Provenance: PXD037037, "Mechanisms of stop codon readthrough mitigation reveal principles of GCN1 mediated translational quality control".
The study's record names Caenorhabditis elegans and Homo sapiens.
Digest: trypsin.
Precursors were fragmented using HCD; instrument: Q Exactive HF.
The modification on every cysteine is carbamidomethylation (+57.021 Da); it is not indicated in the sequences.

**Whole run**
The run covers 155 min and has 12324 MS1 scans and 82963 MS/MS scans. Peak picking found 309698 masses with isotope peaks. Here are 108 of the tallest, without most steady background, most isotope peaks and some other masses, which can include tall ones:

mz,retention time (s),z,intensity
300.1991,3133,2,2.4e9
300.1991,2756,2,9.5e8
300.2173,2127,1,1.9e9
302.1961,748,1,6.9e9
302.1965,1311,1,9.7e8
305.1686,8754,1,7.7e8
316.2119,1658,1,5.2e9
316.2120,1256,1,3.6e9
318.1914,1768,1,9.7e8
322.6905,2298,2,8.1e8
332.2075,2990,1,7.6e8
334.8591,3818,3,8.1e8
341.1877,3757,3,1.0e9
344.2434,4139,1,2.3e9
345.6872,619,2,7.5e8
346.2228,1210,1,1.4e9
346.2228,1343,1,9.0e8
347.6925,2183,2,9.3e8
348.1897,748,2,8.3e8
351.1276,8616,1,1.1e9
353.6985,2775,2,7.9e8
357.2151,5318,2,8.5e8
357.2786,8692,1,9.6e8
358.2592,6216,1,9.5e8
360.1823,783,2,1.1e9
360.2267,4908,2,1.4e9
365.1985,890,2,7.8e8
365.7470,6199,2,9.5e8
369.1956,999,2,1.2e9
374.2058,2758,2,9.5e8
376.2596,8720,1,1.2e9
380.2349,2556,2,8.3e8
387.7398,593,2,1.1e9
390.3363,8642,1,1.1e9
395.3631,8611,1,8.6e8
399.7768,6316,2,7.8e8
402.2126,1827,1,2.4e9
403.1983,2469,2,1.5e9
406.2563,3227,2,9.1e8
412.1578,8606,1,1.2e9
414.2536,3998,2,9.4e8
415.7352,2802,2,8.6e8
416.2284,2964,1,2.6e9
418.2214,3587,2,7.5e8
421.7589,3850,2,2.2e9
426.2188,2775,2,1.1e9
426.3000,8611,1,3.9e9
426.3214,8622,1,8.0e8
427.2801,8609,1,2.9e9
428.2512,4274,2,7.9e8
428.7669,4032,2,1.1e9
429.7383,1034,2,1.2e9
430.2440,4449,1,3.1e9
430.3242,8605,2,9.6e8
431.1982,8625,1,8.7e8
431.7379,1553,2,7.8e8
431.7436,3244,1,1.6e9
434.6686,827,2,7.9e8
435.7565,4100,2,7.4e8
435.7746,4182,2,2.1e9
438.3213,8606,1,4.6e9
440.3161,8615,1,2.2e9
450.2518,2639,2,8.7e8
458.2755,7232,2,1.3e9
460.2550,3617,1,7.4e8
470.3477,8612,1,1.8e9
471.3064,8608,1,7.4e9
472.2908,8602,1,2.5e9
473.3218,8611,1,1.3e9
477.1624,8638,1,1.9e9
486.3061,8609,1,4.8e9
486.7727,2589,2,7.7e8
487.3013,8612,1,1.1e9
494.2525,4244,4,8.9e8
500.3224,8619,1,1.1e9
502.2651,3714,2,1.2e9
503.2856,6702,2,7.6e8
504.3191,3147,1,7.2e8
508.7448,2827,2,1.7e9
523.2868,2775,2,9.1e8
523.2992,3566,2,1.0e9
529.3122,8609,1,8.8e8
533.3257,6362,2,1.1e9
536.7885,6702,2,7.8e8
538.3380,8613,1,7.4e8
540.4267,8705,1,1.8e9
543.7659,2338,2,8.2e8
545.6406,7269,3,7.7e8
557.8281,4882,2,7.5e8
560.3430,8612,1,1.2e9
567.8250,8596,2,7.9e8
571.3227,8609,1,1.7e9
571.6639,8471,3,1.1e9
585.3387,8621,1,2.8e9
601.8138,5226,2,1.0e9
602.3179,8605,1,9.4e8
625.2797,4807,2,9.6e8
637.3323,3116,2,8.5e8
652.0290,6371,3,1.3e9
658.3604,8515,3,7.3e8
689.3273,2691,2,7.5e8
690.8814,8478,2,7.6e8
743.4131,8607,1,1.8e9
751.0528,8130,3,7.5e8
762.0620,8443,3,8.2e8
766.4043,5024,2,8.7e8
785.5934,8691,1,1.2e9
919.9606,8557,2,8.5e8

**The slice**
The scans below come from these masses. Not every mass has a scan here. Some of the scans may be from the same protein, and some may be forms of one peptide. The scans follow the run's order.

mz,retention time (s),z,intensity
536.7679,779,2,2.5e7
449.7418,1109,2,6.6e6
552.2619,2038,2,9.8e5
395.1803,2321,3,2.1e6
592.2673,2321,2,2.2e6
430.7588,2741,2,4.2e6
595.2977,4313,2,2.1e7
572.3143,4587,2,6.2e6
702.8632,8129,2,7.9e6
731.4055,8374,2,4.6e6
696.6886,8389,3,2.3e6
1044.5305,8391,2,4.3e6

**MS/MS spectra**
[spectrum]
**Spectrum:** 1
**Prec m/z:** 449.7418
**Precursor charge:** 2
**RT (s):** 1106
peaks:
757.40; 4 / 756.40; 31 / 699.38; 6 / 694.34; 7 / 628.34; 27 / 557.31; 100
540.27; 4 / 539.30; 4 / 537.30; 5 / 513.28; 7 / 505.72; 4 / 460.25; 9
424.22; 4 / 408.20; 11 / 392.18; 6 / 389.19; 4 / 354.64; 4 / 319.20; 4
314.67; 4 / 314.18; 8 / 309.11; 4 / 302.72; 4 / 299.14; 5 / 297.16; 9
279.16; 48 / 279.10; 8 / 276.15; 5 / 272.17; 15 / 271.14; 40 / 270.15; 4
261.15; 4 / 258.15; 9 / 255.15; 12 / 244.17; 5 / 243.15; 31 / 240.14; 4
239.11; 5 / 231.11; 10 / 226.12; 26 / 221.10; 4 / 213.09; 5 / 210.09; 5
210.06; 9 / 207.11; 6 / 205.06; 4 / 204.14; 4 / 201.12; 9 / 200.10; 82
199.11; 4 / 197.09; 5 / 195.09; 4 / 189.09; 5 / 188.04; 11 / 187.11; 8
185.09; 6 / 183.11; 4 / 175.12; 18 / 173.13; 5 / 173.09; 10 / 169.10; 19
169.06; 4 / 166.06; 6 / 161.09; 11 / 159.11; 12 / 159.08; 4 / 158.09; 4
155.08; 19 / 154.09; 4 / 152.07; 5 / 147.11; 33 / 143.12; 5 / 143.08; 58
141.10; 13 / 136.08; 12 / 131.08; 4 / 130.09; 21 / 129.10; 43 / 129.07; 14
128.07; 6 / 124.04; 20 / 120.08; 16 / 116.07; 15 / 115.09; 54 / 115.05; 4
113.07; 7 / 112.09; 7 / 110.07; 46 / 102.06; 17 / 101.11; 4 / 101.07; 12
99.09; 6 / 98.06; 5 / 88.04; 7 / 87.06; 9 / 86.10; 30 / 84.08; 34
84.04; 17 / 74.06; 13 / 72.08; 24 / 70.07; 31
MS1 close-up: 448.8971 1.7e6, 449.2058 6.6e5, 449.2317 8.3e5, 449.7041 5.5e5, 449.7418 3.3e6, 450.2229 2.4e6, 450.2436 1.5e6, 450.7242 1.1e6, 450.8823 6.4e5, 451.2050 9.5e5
Proposed peptide: AAGAAPSTPR
ID confidence: very strong, 99%
From: SWI/SNF Subunit INI1 DNA binding domain-containing protein (snfc-5, Q21831)
Fragment matches: 557.31 (y5); 200.10 (b3); 143.08 (b2); 115.09 (a2); 279.16 (y5++); 271.14 (b4); 756.40 (y8); 243.15 (a4); 70.07 (imm(P)); 628.34 (y6); 175.12 (y1); 272.17 (y2); 74.06 (imm(T)); 255.15 (y2-NH3); 297.16 (internal GAAP); 460.25 (y4); 112.09 (imm(R-NH3)); 699.38 (y7); 540.27 (y5-NH3); 270.15 (y5-H2O++); 314.67 (y6++); 539.30 (y5-H2O); 158.09 (y1-NH3); 240.14 (internal AAP)

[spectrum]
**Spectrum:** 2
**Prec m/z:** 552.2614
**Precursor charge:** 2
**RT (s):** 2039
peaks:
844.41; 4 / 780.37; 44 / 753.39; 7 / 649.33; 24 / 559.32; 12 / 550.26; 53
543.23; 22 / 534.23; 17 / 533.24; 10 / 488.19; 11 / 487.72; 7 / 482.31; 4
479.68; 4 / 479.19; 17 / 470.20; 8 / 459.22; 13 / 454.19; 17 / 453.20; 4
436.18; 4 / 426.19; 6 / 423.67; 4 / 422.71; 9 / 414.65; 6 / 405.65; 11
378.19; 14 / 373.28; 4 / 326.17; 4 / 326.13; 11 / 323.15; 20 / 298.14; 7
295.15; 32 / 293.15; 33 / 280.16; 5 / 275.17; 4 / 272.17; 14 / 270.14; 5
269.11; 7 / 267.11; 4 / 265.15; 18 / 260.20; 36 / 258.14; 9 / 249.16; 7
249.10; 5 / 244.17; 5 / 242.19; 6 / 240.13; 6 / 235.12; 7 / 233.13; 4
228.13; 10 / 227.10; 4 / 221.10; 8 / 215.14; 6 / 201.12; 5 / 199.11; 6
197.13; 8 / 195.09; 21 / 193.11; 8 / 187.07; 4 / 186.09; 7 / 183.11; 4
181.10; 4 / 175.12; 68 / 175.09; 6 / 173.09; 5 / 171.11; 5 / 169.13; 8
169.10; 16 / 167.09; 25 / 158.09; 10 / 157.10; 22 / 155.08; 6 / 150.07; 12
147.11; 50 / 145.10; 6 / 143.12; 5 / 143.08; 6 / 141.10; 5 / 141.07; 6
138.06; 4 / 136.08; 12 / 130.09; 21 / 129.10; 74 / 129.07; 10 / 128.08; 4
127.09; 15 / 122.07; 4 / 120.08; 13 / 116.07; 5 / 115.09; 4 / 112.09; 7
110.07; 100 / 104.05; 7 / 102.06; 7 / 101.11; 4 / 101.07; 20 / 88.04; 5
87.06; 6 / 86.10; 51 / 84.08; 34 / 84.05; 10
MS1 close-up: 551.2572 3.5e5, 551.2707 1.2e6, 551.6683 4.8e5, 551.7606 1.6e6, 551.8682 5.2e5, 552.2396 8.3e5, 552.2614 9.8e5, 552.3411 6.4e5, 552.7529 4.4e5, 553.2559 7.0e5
Proposed peptide: GAGHMVPYDR with an M+1 precursor
ID confidence: very strong, 99%
From: Serine carboxypeptidase ctsa-3.1 (ctsa-3.1, P52716)
Fragment matches: 110.07 (imm(H)); 175.12 (y1); 550.26 (y4); 780.37 (y6); 295.15 (a4); 649.33 (y5); 323.15 (b4); 101.07 (a2); 454.19 (b5); 459.22 (y7++); 136.08 (imm(Y)); 326.13 (internal GHM); 129.07 (b2); 158.09 (a3); 533.24 (y4-NH3); 104.05 (imm(M)); 186.09 (b3); 112.09 (imm(R-NH3)); 426.19 (a5); 88.04 (imm(D)); 436.18 (b5-H2O)

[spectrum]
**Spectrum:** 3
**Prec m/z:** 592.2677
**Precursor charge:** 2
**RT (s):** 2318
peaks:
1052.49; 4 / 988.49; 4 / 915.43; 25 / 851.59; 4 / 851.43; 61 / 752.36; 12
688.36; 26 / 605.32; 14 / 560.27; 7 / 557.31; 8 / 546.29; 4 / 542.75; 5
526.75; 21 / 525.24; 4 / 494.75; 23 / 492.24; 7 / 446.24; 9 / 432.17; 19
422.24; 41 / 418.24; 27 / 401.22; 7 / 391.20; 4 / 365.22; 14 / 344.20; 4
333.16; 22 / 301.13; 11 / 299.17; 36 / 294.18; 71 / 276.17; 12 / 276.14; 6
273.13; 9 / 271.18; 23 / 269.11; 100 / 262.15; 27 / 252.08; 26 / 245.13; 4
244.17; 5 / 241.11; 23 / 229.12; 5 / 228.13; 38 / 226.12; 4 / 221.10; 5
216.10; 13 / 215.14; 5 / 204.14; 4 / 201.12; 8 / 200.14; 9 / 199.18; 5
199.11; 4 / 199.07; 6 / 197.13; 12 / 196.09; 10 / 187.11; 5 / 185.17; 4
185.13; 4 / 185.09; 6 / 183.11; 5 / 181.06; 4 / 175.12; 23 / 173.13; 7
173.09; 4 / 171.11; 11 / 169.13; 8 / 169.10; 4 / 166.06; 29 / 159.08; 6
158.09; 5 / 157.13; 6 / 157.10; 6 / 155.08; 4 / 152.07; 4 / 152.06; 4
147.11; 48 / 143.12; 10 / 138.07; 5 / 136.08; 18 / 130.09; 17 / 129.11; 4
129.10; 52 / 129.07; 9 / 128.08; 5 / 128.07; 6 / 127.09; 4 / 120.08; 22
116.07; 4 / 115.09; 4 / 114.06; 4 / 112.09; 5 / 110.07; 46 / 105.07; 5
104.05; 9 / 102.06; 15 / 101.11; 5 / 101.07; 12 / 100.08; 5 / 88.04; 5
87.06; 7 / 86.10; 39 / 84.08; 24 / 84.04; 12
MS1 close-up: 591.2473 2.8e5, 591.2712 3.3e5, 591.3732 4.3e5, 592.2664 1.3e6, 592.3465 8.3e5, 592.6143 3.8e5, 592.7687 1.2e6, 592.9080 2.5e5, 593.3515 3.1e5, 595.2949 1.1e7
Proposed peptide: MHYM(ox)LTESR
ID confidence: very strong, 99%
From: Serine carboxypeptidase ctsa-3.1 (ctsa-3.1, P52716)
Fragment matches: 269.11 (b2); 851.43 (y7-CH4SO); 110.07 (imm(H)); 86.10 (imm(L/I)); 262.15 (y2); 688.36 (y6-CH4SO); 915.43 (y7); 494.75 (y8-CH4SO++); 175.12 (y1); 241.11 (a2); 526.75 (y8++); 432.17 (b3); 136.08 (imm(Y)); 102.06 (imm(E)); 605.32 (y5); 84.04 (imm(E-H2O)); 752.36 (y6); 104.05 (imm(M)); 492.24 (y4); 560.27 (precursor-CH4SO++); 112.09 (imm(R-NH3)); 158.09 (y1-NH3); 525.24 (internal YM(ox)LT); 391.20 (y3); 245.13 (y2-NH3); 988.49 (y8-CH4SO); 1052.49 (y8); 129.11 (imm(R))

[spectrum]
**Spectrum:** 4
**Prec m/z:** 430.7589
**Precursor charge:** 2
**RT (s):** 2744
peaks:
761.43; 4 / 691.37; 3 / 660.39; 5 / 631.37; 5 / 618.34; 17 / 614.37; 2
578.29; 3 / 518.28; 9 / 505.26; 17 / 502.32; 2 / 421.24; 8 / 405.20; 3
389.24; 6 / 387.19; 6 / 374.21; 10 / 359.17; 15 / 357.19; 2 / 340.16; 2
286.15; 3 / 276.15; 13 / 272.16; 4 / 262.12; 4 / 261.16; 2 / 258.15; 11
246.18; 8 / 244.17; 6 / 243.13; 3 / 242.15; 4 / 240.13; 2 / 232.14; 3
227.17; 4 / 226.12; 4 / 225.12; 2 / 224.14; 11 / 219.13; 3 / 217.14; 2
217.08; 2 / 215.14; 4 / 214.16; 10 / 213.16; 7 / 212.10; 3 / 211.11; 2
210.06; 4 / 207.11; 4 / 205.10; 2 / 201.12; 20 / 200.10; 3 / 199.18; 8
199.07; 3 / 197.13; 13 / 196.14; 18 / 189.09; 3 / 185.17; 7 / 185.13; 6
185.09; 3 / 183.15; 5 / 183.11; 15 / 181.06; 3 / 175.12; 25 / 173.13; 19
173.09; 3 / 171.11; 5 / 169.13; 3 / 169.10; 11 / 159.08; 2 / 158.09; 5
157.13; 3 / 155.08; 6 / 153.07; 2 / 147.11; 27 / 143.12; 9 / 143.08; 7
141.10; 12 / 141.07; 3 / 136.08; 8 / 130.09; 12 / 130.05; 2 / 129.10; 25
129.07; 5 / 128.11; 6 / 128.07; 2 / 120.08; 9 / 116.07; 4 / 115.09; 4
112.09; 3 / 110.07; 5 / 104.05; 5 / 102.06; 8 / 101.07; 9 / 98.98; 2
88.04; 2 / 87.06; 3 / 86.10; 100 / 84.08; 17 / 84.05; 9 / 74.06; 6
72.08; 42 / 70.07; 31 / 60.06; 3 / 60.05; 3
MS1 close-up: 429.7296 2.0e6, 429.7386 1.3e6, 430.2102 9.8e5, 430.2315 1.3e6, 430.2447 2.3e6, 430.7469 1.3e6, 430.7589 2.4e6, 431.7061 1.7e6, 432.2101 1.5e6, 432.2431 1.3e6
Proposed peptide: VTSAILEK
ID confidence: very strong, 99%
From: Skp1-related protein (skr-4, Q9U1Y9)
Fragment matches: 86.10 (imm(L/I)); 72.08 (imm(V)); 147.11 (y1); 129.10 (y1-H2O); 201.12 (b2); 173.13 (a2); 84.08 (imm(K-NH3)); 183.11 (b2-H2O); 276.15 (y2); 130.09 (y1-NH3); 258.15 (y2-H2O); 84.05 (imm(E-H2O)); 102.06 (imm(E)); 74.06 (imm(T)); 389.24 (y3); 660.39 (y6); 761.43 (y7); 272.16 (internal SAI); 60.05 (imm(S)); 502.32 (y4)

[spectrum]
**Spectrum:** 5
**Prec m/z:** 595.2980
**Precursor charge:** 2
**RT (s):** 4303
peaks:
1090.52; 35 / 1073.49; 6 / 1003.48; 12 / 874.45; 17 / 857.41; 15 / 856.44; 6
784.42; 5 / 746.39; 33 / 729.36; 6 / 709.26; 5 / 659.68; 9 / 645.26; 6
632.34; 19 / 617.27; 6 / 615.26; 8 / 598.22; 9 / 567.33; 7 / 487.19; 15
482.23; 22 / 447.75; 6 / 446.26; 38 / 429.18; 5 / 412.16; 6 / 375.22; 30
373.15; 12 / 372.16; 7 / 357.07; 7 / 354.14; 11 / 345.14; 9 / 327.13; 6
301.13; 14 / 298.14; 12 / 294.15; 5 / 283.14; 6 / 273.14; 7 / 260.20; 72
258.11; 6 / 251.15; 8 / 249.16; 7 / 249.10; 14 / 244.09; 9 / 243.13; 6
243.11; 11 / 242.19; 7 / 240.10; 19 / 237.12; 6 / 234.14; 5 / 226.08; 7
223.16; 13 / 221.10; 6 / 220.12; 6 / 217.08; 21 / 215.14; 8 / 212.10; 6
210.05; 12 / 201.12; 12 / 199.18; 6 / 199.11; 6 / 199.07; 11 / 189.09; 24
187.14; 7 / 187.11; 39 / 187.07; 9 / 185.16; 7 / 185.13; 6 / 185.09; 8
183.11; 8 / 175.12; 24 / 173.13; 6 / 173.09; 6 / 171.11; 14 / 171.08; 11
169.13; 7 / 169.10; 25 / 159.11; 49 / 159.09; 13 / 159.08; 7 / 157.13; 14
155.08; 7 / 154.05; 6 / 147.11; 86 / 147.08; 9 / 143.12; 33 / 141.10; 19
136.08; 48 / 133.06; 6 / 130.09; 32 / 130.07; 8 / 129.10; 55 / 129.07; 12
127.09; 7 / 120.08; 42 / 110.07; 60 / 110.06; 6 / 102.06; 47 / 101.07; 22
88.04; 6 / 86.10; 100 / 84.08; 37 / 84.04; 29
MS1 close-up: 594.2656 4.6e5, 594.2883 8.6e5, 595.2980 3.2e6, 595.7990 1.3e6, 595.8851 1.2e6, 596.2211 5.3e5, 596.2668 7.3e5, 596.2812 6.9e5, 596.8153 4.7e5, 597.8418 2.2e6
Proposed peptide: VSEQNWADIK
ID confidence: very strong, 99%
From: Serine carboxypeptidase ctsa-3.1 (ctsa-3.1, P52716)
Fragment matches: 86.10 (imm(L/I)); 147.11 (y1); 260.20 (y2); 129.10 (y1-H2O); 159.11 (a2); 102.06 (imm(E)); 187.11 (b2); 446.26 (y4); 84.08 (imm(K-NH3)); 1090.52 (y9); 746.39 (y6); 130.09 (y1-NH3); 375.22 (y3); 84.04 (imm(E-H2O)); 169.10 (b2-H2O); 101.07 (imm(Q)); 632.34 (y5); 874.45 (y7); 857.41 (y7-NH3); 487.19 (internal NWAD); 159.09 (imm(W)); 298.14 (b3-H2O); 1003.48 (y8); 373.15 (internal WAD); 345.14 (internal SEQ); 242.19 (y2-H2O); 729.36 (y6-NH3); 856.44 (y7-H2O); 88.04 (imm(D)); 1073.49 (y9-NH3); 327.13 (internal SEQ-H2O)

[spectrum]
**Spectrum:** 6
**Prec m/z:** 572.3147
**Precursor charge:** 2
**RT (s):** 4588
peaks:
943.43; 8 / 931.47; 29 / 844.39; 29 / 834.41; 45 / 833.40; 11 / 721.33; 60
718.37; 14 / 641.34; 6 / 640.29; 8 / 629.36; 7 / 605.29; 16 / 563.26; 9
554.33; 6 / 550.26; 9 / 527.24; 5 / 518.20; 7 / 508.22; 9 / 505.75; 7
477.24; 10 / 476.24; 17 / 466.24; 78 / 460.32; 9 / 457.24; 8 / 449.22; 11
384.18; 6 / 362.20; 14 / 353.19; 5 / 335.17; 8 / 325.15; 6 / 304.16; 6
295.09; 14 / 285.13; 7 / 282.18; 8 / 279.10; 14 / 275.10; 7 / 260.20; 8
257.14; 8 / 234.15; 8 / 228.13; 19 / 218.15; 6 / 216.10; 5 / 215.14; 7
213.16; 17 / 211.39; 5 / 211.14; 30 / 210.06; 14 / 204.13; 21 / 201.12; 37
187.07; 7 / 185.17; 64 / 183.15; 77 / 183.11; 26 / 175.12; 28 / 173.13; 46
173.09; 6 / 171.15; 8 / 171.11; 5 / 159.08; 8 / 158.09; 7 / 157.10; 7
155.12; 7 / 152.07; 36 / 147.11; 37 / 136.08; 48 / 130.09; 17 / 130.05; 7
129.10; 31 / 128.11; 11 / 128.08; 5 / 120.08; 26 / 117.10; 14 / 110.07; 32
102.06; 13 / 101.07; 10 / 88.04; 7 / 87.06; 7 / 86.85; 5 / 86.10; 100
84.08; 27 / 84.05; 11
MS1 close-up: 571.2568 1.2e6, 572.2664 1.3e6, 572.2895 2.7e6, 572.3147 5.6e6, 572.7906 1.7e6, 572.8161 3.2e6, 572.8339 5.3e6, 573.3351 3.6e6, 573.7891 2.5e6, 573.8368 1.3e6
Proposed peptide: VLPLGNTNMGK
ID confidence: very strong, 99%
From: Probable actin-related protein 2/3 complex subunit 3 (arx-5, Q9XWV3)
Fragment matches: 86.10 (imm(L/I)); 466.24 (y9++); 185.17 (a2); 721.33 (y7); 834.41 (y8); 147.11 (y1); 129.10 (y1-H2O); 931.47 (y9); 84.08 (imm(K-NH3)); 204.13 (y2); 213.16 (b2); 130.09 (y1-NH3); 449.22 (y4); 457.24 (y9-H2O++); 335.17 (y3); 87.06 (imm(N))

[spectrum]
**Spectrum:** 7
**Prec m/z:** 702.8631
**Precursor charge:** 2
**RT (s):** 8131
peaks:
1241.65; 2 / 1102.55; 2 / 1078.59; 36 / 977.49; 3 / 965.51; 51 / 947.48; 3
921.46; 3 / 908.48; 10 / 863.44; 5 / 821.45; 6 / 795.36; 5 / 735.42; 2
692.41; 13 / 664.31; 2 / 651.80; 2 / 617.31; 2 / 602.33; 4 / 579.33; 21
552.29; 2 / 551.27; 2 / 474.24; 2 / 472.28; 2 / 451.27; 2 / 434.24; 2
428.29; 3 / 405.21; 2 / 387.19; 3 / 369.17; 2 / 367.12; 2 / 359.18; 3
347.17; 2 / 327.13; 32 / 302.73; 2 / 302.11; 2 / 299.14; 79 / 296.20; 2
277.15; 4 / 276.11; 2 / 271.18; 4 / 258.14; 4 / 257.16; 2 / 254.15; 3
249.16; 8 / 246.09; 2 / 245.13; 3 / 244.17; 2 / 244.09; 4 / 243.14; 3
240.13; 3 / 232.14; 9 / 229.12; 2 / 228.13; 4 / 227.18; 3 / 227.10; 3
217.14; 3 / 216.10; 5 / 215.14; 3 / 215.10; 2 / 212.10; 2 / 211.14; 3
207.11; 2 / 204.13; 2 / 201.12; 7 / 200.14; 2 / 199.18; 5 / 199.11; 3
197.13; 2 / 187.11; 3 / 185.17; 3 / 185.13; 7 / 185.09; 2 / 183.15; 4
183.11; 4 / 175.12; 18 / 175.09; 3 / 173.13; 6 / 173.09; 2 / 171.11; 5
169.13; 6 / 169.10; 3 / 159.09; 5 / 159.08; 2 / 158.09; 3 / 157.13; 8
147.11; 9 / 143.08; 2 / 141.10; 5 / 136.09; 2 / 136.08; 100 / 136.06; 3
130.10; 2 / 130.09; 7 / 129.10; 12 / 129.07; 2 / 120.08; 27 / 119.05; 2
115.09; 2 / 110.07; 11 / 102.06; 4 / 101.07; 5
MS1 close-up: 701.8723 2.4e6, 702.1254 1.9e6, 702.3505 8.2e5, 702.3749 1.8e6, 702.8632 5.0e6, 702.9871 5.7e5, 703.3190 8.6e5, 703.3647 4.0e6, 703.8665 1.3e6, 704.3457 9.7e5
Proposed peptide: YYIGSEIGAYLR
ID confidence: very strong, 99%
From: SWI/SNF Subunit INI1 DNA binding domain-containing protein (snfc-5, Q21831)
Fragment matches: 136.08 (imm(Y)); 299.14 (a2); 965.51 (y9); 1078.59 (y10); 327.13 (b2); 579.33 (y5); 175.12 (y1); 692.41 (y6); 908.48 (y8); 249.16 (internal YI-CO); 821.45 (y7); 101.07 (internal GA-CO); 171.11 (internal IG); 277.15 (internal YI); 271.18 (y2-NH3); 102.06 (imm(E)); 258.14 (internal IGS); 387.19 (internal IGSE); 215.14 (internal EI-CO); 158.09 (y1-NH3); 240.13 (internal IGS-H2O); 243.14 (internal EI); 451.27 (y3); 1241.65 (y11); 405.21 (internal IGAY); 129.07 (internal GA); 434.24 (y3-NH3)

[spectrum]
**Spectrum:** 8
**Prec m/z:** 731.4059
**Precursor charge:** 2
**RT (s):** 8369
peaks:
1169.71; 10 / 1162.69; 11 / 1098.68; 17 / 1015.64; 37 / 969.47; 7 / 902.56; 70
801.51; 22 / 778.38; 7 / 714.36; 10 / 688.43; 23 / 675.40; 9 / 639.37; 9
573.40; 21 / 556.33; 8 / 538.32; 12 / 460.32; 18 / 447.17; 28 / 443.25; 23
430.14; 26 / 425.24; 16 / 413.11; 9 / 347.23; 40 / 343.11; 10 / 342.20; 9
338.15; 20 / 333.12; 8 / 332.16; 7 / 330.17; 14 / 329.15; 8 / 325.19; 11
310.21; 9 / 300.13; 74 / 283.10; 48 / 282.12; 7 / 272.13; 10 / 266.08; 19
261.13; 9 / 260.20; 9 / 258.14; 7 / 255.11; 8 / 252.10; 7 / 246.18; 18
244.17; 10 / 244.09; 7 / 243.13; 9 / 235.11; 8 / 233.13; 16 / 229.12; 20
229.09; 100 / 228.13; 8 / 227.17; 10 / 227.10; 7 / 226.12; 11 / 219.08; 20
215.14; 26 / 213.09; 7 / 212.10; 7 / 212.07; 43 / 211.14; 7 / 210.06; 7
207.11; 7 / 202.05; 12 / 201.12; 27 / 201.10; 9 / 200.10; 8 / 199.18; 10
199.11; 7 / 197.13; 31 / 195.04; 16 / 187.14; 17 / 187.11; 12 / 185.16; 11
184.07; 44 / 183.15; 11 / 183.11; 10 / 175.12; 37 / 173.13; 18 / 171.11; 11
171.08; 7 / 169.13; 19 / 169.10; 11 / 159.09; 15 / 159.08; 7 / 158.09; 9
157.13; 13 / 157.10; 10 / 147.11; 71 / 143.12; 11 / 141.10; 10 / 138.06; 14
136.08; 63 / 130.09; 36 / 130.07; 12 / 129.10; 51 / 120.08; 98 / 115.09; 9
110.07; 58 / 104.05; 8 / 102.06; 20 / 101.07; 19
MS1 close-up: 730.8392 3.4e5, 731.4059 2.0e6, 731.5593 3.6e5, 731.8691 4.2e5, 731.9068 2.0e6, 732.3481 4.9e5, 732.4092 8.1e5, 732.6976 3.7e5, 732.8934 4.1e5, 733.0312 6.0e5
Proposed peptide: NNAM(ox)ITIDLLTVK
ID confidence: very strong, 99%
From: Serine carboxypeptidase ctsa-3.1 (ctsa-3.1, P52716)
Fragment matches: 229.09 (b2); 300.13 (b3); 147.11 (y1); 902.56 (y8); 129.10 (y1-H2O); 283.10 (b3-NH3); 212.07 (b2-NH3); 347.23 (y3); 1015.64 (y9); 130.09 (y1-NH3); 447.17 (b4); 430.14 (b4-NH3); 443.25 (internal ITID); 688.43 (y6); 801.51 (y7); 573.40 (y5); 460.32 (y4); 246.18 (y2); 1098.68 (y10-CH4SO); 330.17 (internal TID); 1162.69 (y10); 1169.71 (y11-CH4SO); 272.13 (a3); 201.10 (a2); 104.05 (imm(M)); 333.12 (internal NAM(ox)); 282.12 (b3-H2O); 332.16 (internal AM(ox)I)

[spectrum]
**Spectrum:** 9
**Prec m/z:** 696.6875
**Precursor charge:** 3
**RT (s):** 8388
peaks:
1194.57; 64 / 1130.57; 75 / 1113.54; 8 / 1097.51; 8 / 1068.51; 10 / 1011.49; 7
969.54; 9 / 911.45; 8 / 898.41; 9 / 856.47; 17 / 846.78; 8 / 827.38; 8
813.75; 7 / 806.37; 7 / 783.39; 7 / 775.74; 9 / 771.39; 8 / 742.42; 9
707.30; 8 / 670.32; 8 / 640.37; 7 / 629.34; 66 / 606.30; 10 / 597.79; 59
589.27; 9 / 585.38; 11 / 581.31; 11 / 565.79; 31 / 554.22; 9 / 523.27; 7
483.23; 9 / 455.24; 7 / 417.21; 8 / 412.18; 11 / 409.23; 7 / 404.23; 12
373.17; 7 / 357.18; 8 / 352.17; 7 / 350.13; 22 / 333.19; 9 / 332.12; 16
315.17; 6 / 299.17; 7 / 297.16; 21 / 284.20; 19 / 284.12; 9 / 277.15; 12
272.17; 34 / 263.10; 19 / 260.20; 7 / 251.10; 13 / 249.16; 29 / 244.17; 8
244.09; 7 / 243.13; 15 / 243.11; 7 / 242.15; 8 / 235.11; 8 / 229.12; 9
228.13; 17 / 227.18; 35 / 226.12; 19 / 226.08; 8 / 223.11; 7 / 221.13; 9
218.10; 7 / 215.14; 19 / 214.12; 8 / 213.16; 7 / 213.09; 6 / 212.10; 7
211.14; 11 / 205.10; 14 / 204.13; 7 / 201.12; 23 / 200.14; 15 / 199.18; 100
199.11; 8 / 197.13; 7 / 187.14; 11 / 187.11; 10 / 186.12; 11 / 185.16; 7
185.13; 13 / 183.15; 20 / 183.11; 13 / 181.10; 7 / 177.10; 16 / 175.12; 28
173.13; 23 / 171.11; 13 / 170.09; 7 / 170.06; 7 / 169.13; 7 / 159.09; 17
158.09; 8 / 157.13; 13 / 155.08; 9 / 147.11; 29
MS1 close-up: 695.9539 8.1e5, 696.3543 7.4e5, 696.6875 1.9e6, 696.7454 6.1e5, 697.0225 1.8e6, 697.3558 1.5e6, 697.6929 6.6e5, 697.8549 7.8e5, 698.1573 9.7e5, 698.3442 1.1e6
Proposed peptide: YLNSDNVQNALNIPQAWK
ID confidence: strong, 95%
From: Serine carboxypeptidase ctsa-3.1 (ctsa-3.1, P52716)
Fragment matches: 629.34 (y5); 147.11 (y1); 249.16 (a2); 159.09 (imm(W)); 856.47 (y7); 404.23 (y3); 277.15 (b2); 333.19 (y2); 742.42 (y6); 969.54 (y8); 707.30 (b6); 806.37 (b7); 315.17 (y5++)
Likely also present: LIGFFDSIPGEQIM(ox)NHPR, charge 3, m/z 696.35; its peaks: 175.12 (y1); 227.18 (b2); 272.17 (y2); 284.20 (b3); 783.39 (y6); 911.45 (y7); 1097.51 (y9); 1194.57 (y10)

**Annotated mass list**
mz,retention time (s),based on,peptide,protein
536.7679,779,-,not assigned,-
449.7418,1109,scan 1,AAGAAPSTPR,snfc-5
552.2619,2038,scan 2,GAGHMVPYDR with an M+1 precursor,ctsa-3.1
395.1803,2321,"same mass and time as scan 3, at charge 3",MHYM(ox)LTESR,ctsa-3.1
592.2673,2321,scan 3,MHYM(ox)LTESR,ctsa-3.1
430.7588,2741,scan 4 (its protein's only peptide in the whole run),VTSAILEK,skr-4 (rests on one peptide)
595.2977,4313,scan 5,VSEQNWADIK,ctsa-3.1
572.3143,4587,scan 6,VLPLGNTNMGK,arx-5
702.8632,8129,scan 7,YYIGSEIGAYLR,snfc-5
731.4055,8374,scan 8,NNAM(ox)ITIDLLTVK,ctsa-3.1
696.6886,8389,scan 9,YLNSDNVQNALNIPQAWK,ctsa-3.1
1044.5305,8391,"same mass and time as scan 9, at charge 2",YLNSDNVQNALNIPQAWK,ctsa-3.1

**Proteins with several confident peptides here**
- Scans 1 and 7: 2 peptides of SWI/SNF Subunit INI1 DNA binding domain-containing protein (snfc-5, Q21831). These scans cover residues 28-39 and 100-109 of its 381 residues.
- Scans 2, 3, 5, 8 and 9: 5 peptides of Serine carboxypeptidase ctsa-3.1 (ctsa-3.1, P52716). These scans cover residues 53-61, 230-239, 375-392 and 491-513 of its 574 residues.